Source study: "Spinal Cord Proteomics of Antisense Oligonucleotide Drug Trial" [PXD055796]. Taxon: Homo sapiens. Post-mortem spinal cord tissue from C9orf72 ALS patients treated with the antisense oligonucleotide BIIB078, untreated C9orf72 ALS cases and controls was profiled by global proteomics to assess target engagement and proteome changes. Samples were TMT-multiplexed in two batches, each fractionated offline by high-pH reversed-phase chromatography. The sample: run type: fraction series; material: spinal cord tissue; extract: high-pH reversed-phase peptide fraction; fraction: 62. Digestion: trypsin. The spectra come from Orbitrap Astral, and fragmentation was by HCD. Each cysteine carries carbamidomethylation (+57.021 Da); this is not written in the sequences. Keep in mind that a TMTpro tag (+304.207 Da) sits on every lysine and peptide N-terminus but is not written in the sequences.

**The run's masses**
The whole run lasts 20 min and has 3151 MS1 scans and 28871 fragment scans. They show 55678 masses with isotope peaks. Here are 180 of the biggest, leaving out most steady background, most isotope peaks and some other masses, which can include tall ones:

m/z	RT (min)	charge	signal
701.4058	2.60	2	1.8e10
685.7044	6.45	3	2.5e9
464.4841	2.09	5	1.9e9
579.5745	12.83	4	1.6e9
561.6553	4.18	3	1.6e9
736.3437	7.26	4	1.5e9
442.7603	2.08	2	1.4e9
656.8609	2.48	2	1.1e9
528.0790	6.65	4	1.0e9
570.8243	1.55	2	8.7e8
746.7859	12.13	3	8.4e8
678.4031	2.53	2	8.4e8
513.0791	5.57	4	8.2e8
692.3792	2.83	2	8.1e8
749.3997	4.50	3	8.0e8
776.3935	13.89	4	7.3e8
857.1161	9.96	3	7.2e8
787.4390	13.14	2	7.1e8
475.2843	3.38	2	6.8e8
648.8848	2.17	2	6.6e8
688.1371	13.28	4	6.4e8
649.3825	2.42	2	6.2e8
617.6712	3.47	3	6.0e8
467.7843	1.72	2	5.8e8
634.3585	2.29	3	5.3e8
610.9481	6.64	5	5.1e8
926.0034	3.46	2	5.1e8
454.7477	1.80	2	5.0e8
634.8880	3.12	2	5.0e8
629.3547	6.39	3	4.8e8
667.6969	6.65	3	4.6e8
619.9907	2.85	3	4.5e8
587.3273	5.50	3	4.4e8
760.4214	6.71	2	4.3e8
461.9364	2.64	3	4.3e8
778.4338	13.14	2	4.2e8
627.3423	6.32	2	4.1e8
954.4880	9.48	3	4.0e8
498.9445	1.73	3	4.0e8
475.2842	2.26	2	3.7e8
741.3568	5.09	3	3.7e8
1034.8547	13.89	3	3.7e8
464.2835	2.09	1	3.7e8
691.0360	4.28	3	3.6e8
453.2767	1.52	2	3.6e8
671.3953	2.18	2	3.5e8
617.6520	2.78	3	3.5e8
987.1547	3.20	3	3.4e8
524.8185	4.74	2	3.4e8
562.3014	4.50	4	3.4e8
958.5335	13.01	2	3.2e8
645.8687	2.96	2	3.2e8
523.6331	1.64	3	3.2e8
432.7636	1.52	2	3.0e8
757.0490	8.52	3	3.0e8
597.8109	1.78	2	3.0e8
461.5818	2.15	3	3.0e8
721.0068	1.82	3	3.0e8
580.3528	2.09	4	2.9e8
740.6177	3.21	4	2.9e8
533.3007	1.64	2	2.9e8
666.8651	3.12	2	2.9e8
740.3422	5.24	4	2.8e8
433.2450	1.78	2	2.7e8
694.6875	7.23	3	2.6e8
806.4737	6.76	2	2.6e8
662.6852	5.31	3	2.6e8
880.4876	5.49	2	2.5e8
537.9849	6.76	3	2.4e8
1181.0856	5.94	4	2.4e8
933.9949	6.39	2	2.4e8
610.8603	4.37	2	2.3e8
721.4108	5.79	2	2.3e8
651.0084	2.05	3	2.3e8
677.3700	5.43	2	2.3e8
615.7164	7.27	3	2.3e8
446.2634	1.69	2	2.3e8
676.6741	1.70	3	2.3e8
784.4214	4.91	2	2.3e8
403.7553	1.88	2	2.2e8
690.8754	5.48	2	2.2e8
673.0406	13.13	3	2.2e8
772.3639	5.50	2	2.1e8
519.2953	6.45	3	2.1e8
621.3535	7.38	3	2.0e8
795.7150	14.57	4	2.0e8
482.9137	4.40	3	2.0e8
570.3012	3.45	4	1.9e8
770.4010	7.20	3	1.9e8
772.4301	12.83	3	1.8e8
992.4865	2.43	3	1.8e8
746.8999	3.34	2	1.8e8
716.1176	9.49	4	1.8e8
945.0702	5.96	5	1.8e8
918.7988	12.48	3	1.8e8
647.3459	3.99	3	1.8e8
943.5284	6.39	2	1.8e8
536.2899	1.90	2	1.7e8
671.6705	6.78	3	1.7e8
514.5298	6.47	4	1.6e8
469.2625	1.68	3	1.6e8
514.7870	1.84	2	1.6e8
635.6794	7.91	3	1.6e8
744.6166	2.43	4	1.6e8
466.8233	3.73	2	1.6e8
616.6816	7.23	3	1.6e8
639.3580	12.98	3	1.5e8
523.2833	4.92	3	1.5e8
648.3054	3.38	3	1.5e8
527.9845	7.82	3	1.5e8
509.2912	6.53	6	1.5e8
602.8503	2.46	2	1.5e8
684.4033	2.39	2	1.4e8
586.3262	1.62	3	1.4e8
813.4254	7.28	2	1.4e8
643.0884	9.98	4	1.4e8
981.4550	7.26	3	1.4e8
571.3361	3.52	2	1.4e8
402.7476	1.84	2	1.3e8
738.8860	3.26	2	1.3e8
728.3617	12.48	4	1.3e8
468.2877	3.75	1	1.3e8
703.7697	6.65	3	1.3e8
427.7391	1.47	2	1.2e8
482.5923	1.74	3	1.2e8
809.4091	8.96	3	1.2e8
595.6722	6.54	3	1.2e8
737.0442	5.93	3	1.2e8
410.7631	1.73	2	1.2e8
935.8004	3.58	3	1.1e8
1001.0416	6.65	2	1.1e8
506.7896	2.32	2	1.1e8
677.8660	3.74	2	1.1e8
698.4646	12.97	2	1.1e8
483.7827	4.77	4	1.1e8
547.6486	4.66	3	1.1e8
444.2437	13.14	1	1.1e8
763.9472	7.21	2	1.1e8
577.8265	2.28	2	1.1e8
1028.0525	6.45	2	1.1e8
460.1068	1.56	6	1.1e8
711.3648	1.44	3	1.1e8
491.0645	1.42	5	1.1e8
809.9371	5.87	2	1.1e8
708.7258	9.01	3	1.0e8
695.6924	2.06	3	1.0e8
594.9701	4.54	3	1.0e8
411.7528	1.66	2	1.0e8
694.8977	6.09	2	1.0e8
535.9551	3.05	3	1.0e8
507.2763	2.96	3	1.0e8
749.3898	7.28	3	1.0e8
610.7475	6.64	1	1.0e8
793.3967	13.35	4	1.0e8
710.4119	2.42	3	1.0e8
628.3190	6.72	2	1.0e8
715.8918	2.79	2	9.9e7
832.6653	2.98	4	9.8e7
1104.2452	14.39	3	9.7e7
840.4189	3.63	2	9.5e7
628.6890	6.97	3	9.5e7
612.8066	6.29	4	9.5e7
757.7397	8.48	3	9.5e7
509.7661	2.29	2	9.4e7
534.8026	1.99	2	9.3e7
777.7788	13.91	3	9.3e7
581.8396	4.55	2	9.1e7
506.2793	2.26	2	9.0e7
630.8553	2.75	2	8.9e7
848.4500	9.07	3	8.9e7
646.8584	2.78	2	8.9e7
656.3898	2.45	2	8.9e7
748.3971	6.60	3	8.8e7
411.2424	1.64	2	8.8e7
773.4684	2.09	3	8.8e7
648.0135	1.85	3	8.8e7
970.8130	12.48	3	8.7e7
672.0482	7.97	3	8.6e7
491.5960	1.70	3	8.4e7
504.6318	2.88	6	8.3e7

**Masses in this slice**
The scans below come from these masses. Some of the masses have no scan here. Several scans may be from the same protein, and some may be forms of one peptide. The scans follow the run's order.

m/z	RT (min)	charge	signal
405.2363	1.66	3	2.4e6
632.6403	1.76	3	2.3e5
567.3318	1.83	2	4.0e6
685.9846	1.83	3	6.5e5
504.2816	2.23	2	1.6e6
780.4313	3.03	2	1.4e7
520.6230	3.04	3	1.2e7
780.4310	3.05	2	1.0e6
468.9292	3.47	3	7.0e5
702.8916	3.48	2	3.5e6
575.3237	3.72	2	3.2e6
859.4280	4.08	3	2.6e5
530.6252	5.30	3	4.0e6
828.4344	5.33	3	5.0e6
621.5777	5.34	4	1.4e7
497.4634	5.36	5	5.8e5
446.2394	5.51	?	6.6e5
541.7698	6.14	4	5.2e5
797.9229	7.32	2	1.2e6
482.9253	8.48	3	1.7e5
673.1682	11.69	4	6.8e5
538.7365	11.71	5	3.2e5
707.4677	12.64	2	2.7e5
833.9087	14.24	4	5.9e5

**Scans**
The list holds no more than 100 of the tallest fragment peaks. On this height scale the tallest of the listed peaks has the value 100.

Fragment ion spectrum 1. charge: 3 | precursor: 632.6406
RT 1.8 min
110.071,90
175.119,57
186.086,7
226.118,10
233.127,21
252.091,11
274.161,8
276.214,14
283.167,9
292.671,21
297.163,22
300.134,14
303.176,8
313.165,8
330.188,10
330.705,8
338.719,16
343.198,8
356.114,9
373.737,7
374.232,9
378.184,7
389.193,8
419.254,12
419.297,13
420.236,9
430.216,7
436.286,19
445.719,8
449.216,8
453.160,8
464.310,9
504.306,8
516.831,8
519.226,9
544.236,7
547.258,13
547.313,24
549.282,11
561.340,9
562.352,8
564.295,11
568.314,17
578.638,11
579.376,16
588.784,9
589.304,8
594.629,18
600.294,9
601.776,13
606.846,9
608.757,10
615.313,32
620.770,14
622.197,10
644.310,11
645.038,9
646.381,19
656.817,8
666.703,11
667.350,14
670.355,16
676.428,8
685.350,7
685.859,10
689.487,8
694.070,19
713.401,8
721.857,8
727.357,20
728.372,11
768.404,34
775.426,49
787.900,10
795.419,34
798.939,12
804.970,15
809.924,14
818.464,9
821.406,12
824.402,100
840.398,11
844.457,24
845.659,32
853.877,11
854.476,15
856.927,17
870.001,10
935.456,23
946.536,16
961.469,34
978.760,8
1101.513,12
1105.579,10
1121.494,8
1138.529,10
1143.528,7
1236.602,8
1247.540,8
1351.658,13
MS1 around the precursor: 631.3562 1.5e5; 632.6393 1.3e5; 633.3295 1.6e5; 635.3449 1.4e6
Fragment matches: 110.071: immonium H; 175.119: y1; 303.176: y2; 419.254: b1; 547.258: y4-NH3; 547.313: b2; 564.295: y4; 646.381: b3; 727.357: y5; 775.426: b4; 824.402: y6; 935.456: b5; 961.469: y7; 1121.494: y8
ID: NQVECHPYFNQR (confident)
From: Aldo-keto reductase family 1 member C1 (AKR1C1, Q04828) (or a close relative)

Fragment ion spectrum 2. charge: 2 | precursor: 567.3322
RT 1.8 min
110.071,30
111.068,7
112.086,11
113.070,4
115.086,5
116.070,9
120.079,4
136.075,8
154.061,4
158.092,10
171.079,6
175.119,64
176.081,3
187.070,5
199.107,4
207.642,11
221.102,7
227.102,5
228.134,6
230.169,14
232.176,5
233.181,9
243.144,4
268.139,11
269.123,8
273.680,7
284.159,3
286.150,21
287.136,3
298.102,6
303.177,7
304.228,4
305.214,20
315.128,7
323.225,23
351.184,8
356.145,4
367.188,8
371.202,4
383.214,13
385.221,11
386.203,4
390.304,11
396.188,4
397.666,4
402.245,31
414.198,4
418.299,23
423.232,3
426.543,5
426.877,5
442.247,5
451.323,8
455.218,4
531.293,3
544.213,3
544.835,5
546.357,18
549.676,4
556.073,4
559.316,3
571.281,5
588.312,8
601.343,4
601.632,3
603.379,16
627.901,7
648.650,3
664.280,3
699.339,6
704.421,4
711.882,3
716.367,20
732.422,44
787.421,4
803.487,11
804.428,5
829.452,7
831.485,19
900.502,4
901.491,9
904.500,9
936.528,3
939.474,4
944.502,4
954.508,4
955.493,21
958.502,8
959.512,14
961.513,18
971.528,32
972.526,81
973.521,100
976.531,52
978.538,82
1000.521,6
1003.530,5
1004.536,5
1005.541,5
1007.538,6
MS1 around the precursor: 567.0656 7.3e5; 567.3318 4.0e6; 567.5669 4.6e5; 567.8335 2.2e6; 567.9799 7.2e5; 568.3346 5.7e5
Fragment matches: 112.086: immonium R-NH3; 158.092: y1-NH3; 175.119: y1; 286.150: y2-NH3; 303.177: y2; 305.214: tag ion; 315.128: internal-QGE; 385.221: y3-NH3; 390.304: a1; 402.245: y3; 414.198: internal-QGEV; 418.299: b1; 531.293: y4; 546.357: b2; 571.281: y5-NH3; 588.312: y5; 603.379: b3; 699.339: y6-NH3; 704.421: a4; 716.367: y6; 732.422: b4; 831.485: b5
ID: LQGEVQR (confident)
From: Vesicle-associated membrane protein-associated protein B/C (VAPB, O95292)

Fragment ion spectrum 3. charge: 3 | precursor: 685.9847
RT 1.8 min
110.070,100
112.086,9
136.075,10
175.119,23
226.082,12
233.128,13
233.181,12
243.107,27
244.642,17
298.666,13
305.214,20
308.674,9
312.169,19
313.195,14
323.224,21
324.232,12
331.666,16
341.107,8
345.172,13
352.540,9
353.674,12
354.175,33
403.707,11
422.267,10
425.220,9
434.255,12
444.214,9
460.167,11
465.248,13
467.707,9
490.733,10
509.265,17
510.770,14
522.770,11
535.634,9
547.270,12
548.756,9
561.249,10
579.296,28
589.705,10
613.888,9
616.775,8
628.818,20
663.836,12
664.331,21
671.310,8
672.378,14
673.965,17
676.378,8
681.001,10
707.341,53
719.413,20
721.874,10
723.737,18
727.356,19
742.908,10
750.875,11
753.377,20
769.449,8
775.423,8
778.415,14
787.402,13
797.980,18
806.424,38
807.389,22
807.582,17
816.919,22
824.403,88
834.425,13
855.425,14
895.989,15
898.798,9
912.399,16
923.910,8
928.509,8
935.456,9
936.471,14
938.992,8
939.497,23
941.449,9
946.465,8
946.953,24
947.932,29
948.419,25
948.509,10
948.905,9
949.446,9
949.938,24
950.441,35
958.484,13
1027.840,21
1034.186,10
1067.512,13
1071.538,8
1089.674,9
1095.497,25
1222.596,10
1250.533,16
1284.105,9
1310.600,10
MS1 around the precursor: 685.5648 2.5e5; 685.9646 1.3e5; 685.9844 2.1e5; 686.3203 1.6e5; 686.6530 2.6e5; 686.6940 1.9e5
Compared with scan 1, the neutral mass is about 160.03 Da heavier. Shared peaks include scan 1's y1, y5 and y6. Shifted by that mass: that scan's b1 to 579.296 (b2 here), b2 to 707.341 (b3 here), b3 to 806.424 (b4 here), b4 to 935.456 (b5 here), b5 to 1095.497 (b6 here).
Fragment matches: 110.070: immonium H; 112.086: immonium R-NH3; 136.075: immonium Y; 175.119: y1; 305.214: tag ion; 465.248: b1; 547.270: y4-NH3; 561.249: y8(2+); 579.296: b2; 616.775: b7(2+); 707.341: b3; 727.356: y5; 778.415: a4; 806.424: b4; 807.389: y6-NH3; 824.403: y6; 935.456: b5; 1095.497: b6; 1250.533: y9
ID: CNQVECHPYFNQR (confident)
From: Aldo-keto reductase family 1 member C1 (AKR1C1, Q04828) (or a close relative)

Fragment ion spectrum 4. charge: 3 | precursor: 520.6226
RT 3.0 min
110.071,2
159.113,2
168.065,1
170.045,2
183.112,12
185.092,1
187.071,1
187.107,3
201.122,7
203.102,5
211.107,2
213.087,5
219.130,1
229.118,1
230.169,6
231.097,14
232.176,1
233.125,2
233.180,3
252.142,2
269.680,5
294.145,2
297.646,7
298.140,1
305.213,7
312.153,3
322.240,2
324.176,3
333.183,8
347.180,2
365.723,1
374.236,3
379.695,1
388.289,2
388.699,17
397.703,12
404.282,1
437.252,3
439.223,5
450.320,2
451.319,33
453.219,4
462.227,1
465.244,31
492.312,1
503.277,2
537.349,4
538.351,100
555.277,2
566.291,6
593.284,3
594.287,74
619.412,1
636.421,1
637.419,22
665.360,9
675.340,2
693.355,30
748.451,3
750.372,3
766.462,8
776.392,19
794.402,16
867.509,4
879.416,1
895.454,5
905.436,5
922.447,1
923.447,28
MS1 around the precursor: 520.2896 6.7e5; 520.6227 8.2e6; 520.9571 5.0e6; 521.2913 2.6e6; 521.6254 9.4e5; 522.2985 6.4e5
Fragment matches: 159.113: internal-VS-CO; 183.112: internal-VT-H2O; 187.107: internal-VS; 201.122: internal-VT; 203.102: internal-TE-CO; 211.107: internal-EV-H2O; 213.087: internal-TE-H2O; 229.118: internal-EV; 231.097: internal-TE; 269.680: y2(2+); 305.213: tag ion; 437.252: a1; 451.319: y1; 465.244: b1; 538.351: y2; 566.291: a2; 594.287: b2; 619.412: y3-H2O; 637.419: y3; 665.360: a3; 675.340: b3-H2O; 693.355: b3; 748.451: y4-H2O; 766.462: y4; 776.392: b4-H2O; 794.402: b4; 867.509: y5; 895.454: a5; 905.436: b5-H2O; 923.447: b5
ID: CEVTEVSK (confident)
From: Activator of 90 kDa heat shock protein ATPase homolog 1 (AHSA1, O95433)

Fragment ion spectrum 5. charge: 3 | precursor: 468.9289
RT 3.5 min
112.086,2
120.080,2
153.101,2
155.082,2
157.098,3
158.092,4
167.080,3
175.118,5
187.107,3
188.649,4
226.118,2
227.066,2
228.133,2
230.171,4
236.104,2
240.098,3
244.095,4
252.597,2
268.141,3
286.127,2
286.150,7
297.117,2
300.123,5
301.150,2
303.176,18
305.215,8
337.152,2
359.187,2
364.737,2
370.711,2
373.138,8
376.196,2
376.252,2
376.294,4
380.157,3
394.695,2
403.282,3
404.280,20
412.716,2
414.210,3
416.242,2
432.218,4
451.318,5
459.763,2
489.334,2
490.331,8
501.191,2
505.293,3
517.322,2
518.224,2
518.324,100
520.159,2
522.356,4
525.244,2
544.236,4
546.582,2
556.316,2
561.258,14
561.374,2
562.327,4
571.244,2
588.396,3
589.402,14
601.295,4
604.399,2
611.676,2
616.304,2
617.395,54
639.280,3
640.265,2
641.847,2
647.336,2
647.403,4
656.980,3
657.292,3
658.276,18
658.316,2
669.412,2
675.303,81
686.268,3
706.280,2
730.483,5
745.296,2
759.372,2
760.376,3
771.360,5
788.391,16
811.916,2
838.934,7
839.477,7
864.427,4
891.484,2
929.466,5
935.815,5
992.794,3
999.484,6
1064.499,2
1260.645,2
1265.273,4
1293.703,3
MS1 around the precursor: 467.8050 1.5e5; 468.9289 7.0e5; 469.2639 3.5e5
Fragment matches: 112.086: immonium R-NH3; 158.092: y1-NH3; 175.118: y1; 228.133: internal-LN; 286.150: y2-NH3; 303.176: y2; 305.215: tag ion; 376.294: a1; 394.695: y6(2+); 404.280: b1; 414.210: y3-H2O; 432.218: y3; 490.331: a2; 501.191: internal-NEEQ; 518.324: b2; 544.236: y4-NH3; 561.258: y4; 589.402: a3; 617.395: b3; 657.292: y5-H2O; 658.276: y5-NH3; 675.303: y5; 730.483: b4; 771.360: y6-NH3; 788.391: y6
ID: VNVLNEEQR (confident)
From: Catalase (CAT, P04040)

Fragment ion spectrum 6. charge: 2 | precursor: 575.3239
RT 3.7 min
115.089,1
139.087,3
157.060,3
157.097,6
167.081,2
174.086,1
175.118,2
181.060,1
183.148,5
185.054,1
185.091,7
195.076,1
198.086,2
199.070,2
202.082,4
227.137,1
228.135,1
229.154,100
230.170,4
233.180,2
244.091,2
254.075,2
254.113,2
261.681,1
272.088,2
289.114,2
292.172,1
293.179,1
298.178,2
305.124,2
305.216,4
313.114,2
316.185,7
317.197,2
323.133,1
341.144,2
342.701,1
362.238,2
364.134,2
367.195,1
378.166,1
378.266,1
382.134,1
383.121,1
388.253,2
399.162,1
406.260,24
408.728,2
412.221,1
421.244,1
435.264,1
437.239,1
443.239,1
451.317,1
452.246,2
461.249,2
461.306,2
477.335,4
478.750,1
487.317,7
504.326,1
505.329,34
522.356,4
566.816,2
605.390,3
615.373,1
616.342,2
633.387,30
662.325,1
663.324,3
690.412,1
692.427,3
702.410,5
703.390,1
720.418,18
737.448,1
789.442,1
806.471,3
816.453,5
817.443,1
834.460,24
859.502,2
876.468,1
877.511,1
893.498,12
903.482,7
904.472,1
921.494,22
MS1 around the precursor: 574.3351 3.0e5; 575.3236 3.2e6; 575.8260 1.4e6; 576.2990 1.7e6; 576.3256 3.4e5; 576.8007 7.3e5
Fragment matches: 157.097: internal-SP-CO; 167.081: internal-SP-H2O; 174.086: internal-SN-CO; 185.091: internal-SP; 202.082: internal-SN; 228.135: internal-VQ; 229.154: y2; 289.114: internal-SNS; 298.178: y3-H2O; 316.185: y3; 378.266: a1; 406.260: b1; 412.221: y4-H2O; 477.335: a2; 487.317: b2-H2O; 505.329: b2; 605.390: a3; 615.373: b3-H2O; 633.387: b3; 692.427: a4; 702.410: b4-H2O; 703.390: b4-NH3; 720.418: b4; 806.471: a5; 816.453: b5-H2O; 834.460: b5; 893.498: a6; 903.482: b6-H2O; 904.472: b6-NH3; 921.494: b6
ID: TVQSNSPI (confident)
From: Vesicle-associated membrane protein-associated protein B/C (VAPB, O95292)

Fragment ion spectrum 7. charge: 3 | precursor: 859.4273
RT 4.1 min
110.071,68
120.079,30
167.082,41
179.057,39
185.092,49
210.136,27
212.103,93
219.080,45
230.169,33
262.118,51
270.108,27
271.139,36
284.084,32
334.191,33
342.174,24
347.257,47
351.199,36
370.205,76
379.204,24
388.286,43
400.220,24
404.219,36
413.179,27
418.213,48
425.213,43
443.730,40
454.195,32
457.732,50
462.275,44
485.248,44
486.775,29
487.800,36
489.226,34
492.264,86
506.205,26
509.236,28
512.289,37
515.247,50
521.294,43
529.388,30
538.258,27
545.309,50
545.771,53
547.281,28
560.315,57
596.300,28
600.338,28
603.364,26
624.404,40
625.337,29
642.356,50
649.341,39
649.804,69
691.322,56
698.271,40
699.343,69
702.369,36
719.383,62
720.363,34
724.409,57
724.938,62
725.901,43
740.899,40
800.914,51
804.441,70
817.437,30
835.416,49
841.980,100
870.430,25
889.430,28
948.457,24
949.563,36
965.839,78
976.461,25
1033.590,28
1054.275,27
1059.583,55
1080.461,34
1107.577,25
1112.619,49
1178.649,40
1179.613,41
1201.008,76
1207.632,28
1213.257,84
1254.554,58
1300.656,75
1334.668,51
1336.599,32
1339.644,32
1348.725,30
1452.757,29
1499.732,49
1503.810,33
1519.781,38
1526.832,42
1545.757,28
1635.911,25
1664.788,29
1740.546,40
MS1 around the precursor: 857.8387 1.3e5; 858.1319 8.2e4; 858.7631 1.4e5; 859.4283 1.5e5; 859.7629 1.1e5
Fragment matches: 547.281: y5; 835.416: b6; 889.430: y9; 976.461: y10; 1300.656: y13
ID: SSPGDSPSAVSPNLSPSASPTSSR (possible)
From: Inositol 1,4,5-triphosphate receptor associated 1 (IRAG1, Q9Y6F6), if the peptide is right

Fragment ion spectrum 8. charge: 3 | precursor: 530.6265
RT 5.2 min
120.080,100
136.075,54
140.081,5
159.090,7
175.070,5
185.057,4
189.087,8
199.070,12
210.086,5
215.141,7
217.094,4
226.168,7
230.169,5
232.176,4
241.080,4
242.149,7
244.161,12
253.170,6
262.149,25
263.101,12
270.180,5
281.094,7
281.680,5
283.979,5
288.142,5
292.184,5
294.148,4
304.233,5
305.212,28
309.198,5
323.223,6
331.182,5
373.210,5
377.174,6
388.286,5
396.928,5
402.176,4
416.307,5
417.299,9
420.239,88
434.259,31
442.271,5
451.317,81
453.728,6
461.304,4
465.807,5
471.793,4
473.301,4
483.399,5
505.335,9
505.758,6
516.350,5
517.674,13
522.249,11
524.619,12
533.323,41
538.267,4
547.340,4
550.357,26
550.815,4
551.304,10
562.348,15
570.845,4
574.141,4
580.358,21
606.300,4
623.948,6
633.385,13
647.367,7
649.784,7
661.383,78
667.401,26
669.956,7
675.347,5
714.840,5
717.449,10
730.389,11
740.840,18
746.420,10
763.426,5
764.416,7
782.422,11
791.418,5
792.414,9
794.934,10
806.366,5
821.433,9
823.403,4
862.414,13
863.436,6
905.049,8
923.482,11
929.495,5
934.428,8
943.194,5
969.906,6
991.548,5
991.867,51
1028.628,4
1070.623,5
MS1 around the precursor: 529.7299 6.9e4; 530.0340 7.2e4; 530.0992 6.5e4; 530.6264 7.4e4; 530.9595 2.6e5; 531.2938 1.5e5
Fragment matches: 120.080: immonium F; 226.168: y1(2+); 242.149: internal-IQ; 263.101: internal-FD; 281.680: y2-H2O(2+); 305.212: tag ion; 420.239: b1; 451.317: y1; 505.335: a2; 524.619: precursor-H2O(3+); 533.323: b2; 562.348: y2-H2O; 580.358: y2; 633.385: a3; 661.383: b3; 667.401: y3; 764.416: y4-H2O; 782.422: y4; 791.418: b4-NH3; 923.482: b5; 929.495: y5
ID: DIQFDSEK (confident)
From: Polyunsaturated fatty acid 5-lipoxygenase (ALOX5, P09917)

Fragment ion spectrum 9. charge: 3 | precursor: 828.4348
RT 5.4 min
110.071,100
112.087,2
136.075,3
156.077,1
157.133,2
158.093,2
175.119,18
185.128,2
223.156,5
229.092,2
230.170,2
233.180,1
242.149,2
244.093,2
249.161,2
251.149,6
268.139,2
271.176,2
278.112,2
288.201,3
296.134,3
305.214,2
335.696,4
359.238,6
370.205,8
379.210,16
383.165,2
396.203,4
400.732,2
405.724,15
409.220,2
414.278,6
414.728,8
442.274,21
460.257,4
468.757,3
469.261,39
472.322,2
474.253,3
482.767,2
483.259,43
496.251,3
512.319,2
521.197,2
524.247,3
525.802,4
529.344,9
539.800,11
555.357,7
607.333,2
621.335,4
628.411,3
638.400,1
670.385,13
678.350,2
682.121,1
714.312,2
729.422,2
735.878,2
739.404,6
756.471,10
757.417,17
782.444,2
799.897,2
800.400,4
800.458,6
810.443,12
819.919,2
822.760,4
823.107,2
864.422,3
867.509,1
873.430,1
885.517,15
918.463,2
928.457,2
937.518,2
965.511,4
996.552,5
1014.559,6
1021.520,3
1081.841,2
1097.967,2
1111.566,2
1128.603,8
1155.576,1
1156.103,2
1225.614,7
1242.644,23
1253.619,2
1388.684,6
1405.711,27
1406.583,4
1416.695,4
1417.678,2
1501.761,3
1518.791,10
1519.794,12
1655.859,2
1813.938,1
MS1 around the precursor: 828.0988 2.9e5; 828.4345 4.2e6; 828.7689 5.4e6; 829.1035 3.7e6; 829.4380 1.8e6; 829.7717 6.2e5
Fragment matches: 110.071: immonium H; 112.087: immonium R-NH3; 136.075: immonium Y; 157.133: internal-LA-CO; 158.093: y1-NH3; 175.119: y1; 185.128: internal-LA; 223.156: internal-HL-CO; 229.092: internal-NN; 242.149: internal-GLA; 244.093: internal-NE; 251.149: internal-HL; 271.176: y2-NH3; 278.112: internal-YN; 288.201: y2; 296.134: internal-SAH; 305.214: tag ion; 335.696: b3(2+); 359.238: y3; 370.205: b4-H2O(2+); 379.210: b4(2+); 405.724: b5-H2O(2+); 409.220: internal-SAHL; 414.278: a1; 414.728: b5(2+); 442.274: b1; 472.322: y4; 474.253: b6-H2O(2+); 483.259: b6(2+); 512.319: y5-NH3; 521.197: internal-YNNE; 529.344: y5; 539.800: b7(2+); 555.357: b2; 621.335: b8(2+); 628.411: y6; 670.385: b3; 678.350: b9(2+); 729.422: a4; 739.404: b4-H2O; 756.471: y7; 757.417: b4; 799.897: b11(2+); 800.400: b11(2+) iso1; 810.443: b5-H2O; 819.919: y14-NH3(2+); 822.760: precursor-NH3(3+); 864.422: b12(2+); 867.509: y8-H2O; 885.517: y8; 928.457: b13(2+); 937.518: a6; 965.511: b6; 996.552: y9-H2O; 1014.559: y9; 1021.520: y18(2+); 1111.566: y10-NH3; 1128.603: y10; 1225.614: y11-NH3; 1242.644: y11; 1388.684: y12-NH3; 1405.711: y12; 1501.761: y13-NH3; 1518.791: y13; 1519.794: y13 iso1; 1655.859: y14; 1813.938: y16
ID: HIDSAHLYNNEEQVGLAIR (confident)
From: Aldo-keto reductase family 1 member C1 (AKR1C1, Q04828) (or a close relative)

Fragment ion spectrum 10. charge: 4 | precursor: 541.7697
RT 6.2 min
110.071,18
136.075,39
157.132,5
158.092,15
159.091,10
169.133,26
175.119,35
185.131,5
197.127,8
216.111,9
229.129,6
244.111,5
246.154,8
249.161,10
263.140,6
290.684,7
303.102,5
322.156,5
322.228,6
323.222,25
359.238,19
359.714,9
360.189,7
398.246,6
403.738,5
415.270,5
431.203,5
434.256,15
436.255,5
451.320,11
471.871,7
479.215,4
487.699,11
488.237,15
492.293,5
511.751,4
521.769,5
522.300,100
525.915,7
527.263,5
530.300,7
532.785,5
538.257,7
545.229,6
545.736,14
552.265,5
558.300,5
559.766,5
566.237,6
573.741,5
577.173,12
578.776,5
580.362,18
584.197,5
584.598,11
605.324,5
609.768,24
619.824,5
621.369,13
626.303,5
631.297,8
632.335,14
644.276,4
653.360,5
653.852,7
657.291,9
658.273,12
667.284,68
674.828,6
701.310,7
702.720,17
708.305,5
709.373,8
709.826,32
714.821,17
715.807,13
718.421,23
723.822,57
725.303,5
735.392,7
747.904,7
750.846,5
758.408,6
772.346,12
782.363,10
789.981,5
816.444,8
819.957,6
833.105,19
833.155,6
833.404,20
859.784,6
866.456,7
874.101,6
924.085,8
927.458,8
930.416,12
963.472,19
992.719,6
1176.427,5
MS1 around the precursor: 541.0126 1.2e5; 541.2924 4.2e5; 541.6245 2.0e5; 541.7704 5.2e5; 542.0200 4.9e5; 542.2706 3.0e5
Fragment matches: 110.071: immonium H; 136.075: immonium Y; 158.092: y1-NH3; 159.091: immonium W; 169.133: internal-PV-CO; 175.119: y1; 197.127: internal-PV; 229.129: y2-NH3; 246.154: y2; 359.238: y3; 359.714: y6(2+); 360.189: internal-PVY; 522.300: y4; 530.300: b2-H2O; 609.768: b8(2+); 621.369: y5; 658.273: b9-H2O(2+); 667.284: b9(2+); 714.821: b10-H2O(2+); 718.421: y6; 723.822: b10(2+); 772.346: b11(2+)
ID: GWDSSHEDDLPVYLAR (confident)
From: Isoform LCRMP-4 of Dihydropyrimidinase-related protein 3 (DPYSL3, Q14195-2)

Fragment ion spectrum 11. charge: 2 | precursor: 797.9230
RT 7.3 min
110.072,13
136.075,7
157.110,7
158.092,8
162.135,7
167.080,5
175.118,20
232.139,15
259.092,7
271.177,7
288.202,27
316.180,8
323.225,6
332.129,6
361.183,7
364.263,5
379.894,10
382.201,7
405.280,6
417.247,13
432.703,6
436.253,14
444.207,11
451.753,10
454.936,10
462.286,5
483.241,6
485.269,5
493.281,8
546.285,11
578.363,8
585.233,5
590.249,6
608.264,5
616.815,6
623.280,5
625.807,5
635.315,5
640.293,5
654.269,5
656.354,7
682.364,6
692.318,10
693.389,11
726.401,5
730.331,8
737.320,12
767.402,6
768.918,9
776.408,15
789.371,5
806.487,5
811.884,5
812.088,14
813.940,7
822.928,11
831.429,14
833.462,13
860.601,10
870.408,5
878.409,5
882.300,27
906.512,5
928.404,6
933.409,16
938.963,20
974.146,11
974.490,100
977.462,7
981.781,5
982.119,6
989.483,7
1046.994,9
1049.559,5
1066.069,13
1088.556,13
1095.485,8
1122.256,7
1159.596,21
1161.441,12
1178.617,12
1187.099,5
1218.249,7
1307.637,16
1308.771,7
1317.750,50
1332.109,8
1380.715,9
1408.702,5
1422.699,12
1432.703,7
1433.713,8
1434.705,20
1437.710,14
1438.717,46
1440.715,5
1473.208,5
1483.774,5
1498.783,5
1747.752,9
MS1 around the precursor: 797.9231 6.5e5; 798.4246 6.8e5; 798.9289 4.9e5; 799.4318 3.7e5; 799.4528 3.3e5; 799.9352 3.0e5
Fragment matches: 158.092: y1-NH3; 175.118: y1; 271.177: y2-NH3; 288.202: y2; 417.247: y3; 436.253: b1; 493.281: b2; 546.285: y4; 578.363: a3; 693.389: b4; 789.371: y6; 806.487: b5; 989.483: y8; 1049.559: b7; 1159.596: y10; 1178.617: b8; 1307.637: b9
ID: MGLSLNEEEIR (confident)
From: Syntenin-1 (SDCBP, O00560)

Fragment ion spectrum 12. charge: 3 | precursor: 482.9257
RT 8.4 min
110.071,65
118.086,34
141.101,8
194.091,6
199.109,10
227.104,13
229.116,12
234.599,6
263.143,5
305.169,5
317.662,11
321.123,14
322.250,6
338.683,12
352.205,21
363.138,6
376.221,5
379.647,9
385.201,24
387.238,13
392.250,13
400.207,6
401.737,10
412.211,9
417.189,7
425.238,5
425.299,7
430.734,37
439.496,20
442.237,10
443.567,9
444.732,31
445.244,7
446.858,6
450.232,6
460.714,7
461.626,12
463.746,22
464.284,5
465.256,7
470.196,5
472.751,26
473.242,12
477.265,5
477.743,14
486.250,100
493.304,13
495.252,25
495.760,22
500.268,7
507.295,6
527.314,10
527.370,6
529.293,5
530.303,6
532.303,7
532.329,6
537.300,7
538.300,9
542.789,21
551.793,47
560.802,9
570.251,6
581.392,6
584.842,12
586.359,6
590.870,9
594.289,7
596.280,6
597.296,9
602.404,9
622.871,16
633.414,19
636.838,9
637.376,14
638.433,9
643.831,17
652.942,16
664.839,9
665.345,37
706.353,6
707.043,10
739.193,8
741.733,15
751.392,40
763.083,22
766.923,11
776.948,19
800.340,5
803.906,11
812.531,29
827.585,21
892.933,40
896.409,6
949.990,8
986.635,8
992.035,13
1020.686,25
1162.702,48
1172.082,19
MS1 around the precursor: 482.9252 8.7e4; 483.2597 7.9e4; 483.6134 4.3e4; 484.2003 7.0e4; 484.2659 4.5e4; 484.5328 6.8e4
Fragment matches: 110.071: immonium H; 118.086: y1; 229.116: y2-H2O; 444.732: b5(2+); 486.250: b6-H2O(2+); 495.252: b6(2+); 542.789: b7-H2O(2+); 551.793: b7(2+); 664.839: b9(2+); 665.345: b9(2+) iso1; 751.392: b4
ID: SLMDHTIPEV with an M+1 precursor (confident)
From: Syntenin-1 (SDCBP, O00560)

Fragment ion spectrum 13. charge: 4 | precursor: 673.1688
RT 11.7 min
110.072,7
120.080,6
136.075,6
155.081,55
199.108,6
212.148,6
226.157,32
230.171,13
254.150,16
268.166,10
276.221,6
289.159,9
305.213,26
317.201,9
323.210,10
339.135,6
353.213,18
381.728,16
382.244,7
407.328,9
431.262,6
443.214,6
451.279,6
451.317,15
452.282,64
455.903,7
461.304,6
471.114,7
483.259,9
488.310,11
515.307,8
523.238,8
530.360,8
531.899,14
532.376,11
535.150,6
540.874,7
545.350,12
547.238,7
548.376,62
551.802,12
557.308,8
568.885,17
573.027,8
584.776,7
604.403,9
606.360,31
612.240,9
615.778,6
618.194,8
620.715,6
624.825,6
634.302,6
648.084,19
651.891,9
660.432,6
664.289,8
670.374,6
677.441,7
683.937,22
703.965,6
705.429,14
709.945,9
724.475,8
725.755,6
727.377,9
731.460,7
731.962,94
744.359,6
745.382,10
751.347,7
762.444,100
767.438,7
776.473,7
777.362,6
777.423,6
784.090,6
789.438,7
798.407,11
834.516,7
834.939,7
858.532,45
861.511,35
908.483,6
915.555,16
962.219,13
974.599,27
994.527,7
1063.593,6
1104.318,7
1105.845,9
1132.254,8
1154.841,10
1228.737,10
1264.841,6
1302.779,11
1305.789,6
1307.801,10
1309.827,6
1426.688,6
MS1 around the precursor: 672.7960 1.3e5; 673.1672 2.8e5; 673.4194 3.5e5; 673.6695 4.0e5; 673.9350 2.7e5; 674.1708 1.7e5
Fragment matches: 120.080: immonium F; 254.150: internal-PGV; 268.166: internal-LPG; 305.213: tag ion; 451.317: y1; 452.282: b1; 483.259: internal-PTGAGV; 488.310: y9(3+); 530.360: y2-H2O; 548.376: y2; 568.885: y5(2+); 604.403: y6(2+); 606.360: b3; 660.432: internal-AGVK; 705.429: b4; 731.962: y9(2+); 762.444: b5; 858.532: y12(2+); 861.511: b6; 974.599: b7; 1264.841: y7
ID: FPGVGVLPGVPTGAGVKPK (confident)
From: Elastin (ELN, P15502)

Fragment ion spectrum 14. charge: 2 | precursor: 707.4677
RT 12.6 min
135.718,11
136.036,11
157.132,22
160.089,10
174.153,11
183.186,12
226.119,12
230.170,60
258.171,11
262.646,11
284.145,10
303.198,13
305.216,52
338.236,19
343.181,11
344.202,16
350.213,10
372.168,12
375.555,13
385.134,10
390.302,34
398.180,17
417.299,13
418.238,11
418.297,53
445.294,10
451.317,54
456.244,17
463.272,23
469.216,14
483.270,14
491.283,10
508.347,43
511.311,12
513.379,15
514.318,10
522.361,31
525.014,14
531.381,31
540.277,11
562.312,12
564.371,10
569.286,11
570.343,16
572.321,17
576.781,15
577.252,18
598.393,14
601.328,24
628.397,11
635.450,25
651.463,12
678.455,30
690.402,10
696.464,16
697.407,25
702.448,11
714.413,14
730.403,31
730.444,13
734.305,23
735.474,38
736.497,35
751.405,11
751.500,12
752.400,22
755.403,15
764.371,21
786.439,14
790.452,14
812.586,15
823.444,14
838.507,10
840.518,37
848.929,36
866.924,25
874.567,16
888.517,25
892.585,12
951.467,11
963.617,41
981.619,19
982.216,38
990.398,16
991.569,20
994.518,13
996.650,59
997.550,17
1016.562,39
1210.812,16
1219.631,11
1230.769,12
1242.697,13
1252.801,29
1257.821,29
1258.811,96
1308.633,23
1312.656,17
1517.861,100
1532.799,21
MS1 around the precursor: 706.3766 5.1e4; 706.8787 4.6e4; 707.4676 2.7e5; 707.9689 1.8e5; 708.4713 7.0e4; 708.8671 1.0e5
Fragment matches: 305.216: tag ion; 390.302: a1; 418.297: b1; 451.317: y1; 513.379: b2-H2O; 522.361: y2; 531.381: b2; 635.450: y3; 678.455: b3; 736.497: y4; 874.567: b5-H2O; 892.585: b5; 963.617: b6; 996.650: y6
ID: ILFTLAK (probable)
From: Intraflagellar transport protein 122 homolog (IFT122, Q9HBG6)

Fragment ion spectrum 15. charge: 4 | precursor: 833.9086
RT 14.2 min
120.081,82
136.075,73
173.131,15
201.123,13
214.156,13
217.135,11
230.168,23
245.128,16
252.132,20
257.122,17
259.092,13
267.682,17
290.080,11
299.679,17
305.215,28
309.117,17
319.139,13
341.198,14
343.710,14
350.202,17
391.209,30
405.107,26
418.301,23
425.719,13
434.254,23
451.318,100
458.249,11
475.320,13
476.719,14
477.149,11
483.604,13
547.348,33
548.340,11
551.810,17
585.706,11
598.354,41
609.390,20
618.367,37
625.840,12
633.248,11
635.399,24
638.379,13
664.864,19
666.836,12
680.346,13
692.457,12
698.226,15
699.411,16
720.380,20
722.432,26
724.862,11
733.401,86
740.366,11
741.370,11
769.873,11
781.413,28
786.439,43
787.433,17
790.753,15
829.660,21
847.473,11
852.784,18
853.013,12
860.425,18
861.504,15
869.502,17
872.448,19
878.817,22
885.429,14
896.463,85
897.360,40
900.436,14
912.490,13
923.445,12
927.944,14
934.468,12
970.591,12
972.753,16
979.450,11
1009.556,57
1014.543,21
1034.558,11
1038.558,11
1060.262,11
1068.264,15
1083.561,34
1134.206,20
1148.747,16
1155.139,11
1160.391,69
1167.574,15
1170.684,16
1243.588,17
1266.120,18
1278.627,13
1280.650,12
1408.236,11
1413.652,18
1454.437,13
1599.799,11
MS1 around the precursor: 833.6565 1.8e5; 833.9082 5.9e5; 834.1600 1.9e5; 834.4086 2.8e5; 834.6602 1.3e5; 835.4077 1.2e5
Fragment matches: 120.081: immonium F; 136.075: immonium Y; 267.682: y2-CH4SO(2+); 299.679: y2(2+); 305.215: tag ion; 341.198: y3-H2O(2+); 350.202: y3(2+); 405.107: internal-CED; 434.254: b1; 451.318: y1; 458.249: y5-H2O(2+); 547.348: b2; 598.354: y2; 618.367: b3; 635.399: y3-CH4SO; 699.411: y3; 722.432: y4-CH4SO; 733.401: b4; 786.439: y4; 869.502: y5-CH4SO; 896.463: b5; 1009.556: b6; 1034.558: y6; 1278.627: y8; 1413.652: b9
ID: ELADYLCEDAQQLSLEDTFSTM[Oxidation]K with an M+1 precursor (confident)
From: Inverted formin-2 (INF2, Q27J81)

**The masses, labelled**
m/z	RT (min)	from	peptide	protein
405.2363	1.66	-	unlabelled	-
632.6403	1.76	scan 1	NQVECHPYFNQR	AKR1C1 (or a close relative)
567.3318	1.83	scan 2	LQGEVQR	VAPB
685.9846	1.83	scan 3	CNQVECHPYFNQR	AKR1C1 (or a close relative)
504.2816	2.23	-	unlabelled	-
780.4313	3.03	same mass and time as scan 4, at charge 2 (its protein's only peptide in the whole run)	CEVTEVSK	AHSA1 (rests on one peptide)
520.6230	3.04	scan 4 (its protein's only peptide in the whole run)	CEVTEVSK	AHSA1 (rests on one peptide)
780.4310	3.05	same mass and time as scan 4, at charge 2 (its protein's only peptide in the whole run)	CEVTEVSK	AHSA1 (rests on one peptide)
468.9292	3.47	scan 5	VNVLNEEQR	CAT
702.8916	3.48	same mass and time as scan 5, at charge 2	VNVLNEEQR	CAT
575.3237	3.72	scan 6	TVQSNSPI	VAPB
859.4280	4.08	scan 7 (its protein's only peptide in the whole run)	SSPGDSPSAVSPNLSPSASPTSSR (uncertain)	IRAG1, if the peptide is right (rests on one peptide)
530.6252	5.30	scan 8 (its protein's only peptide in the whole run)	DIQFDSEK	ALOX5 (rests on one peptide)
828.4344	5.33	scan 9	HIDSAHLYNNEEQVGLAIR	AKR1C1 (or a close relative)
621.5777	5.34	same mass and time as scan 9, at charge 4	HIDSAHLYNNEEQVGLAIR	AKR1C1 (or a close relative)
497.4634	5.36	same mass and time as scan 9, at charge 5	HIDSAHLYNNEEQVGLAIR	AKR1C1 (or a close relative)
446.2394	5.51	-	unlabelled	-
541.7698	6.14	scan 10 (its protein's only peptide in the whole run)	GWDSSHEDDLPVYLAR	DPYSL3 (rests on one peptide)
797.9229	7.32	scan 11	MGLSLNEEEIR	SDCBP
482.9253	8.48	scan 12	SLMDHTIPEV with an M+1 precursor	SDCBP
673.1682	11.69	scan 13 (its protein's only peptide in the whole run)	FPGVGVLPGVPTGAGVKPK	ELN (rests on one peptide)
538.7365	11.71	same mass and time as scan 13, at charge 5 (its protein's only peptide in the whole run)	FPGVGVLPGVPTGAGVKPK	ELN (rests on one peptide)
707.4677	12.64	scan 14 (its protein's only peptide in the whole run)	ILFTLAK	IFT122 (rests on one peptide)
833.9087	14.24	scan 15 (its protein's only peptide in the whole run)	ELADYLCEDAQQLSLEDTFSTM[Oxidation]K with an M+1 precursor	INF2 (rests on one peptide)

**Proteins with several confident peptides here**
- Scans 1, 3 and 9: 3 peptides of Aldo-keto reductase family 1 member C1 (AKR1C1, Q04828). These scans cover residues 48-66 and 188-200 of its 323 residues. Each could also come from a close relative.
- Scans 2 and 6: 2 peptides of Vesicle-associated membrane protein-associated protein B/C (VAPB, O95292). These scans cover residues 176-182 and 201-208 of its 243 residues.
- Scans 11 and 12: 2 peptides of Syntenin-1 (SDCBP, O00560). These scans cover residues 57-67 and 289-298 of its 298 residues.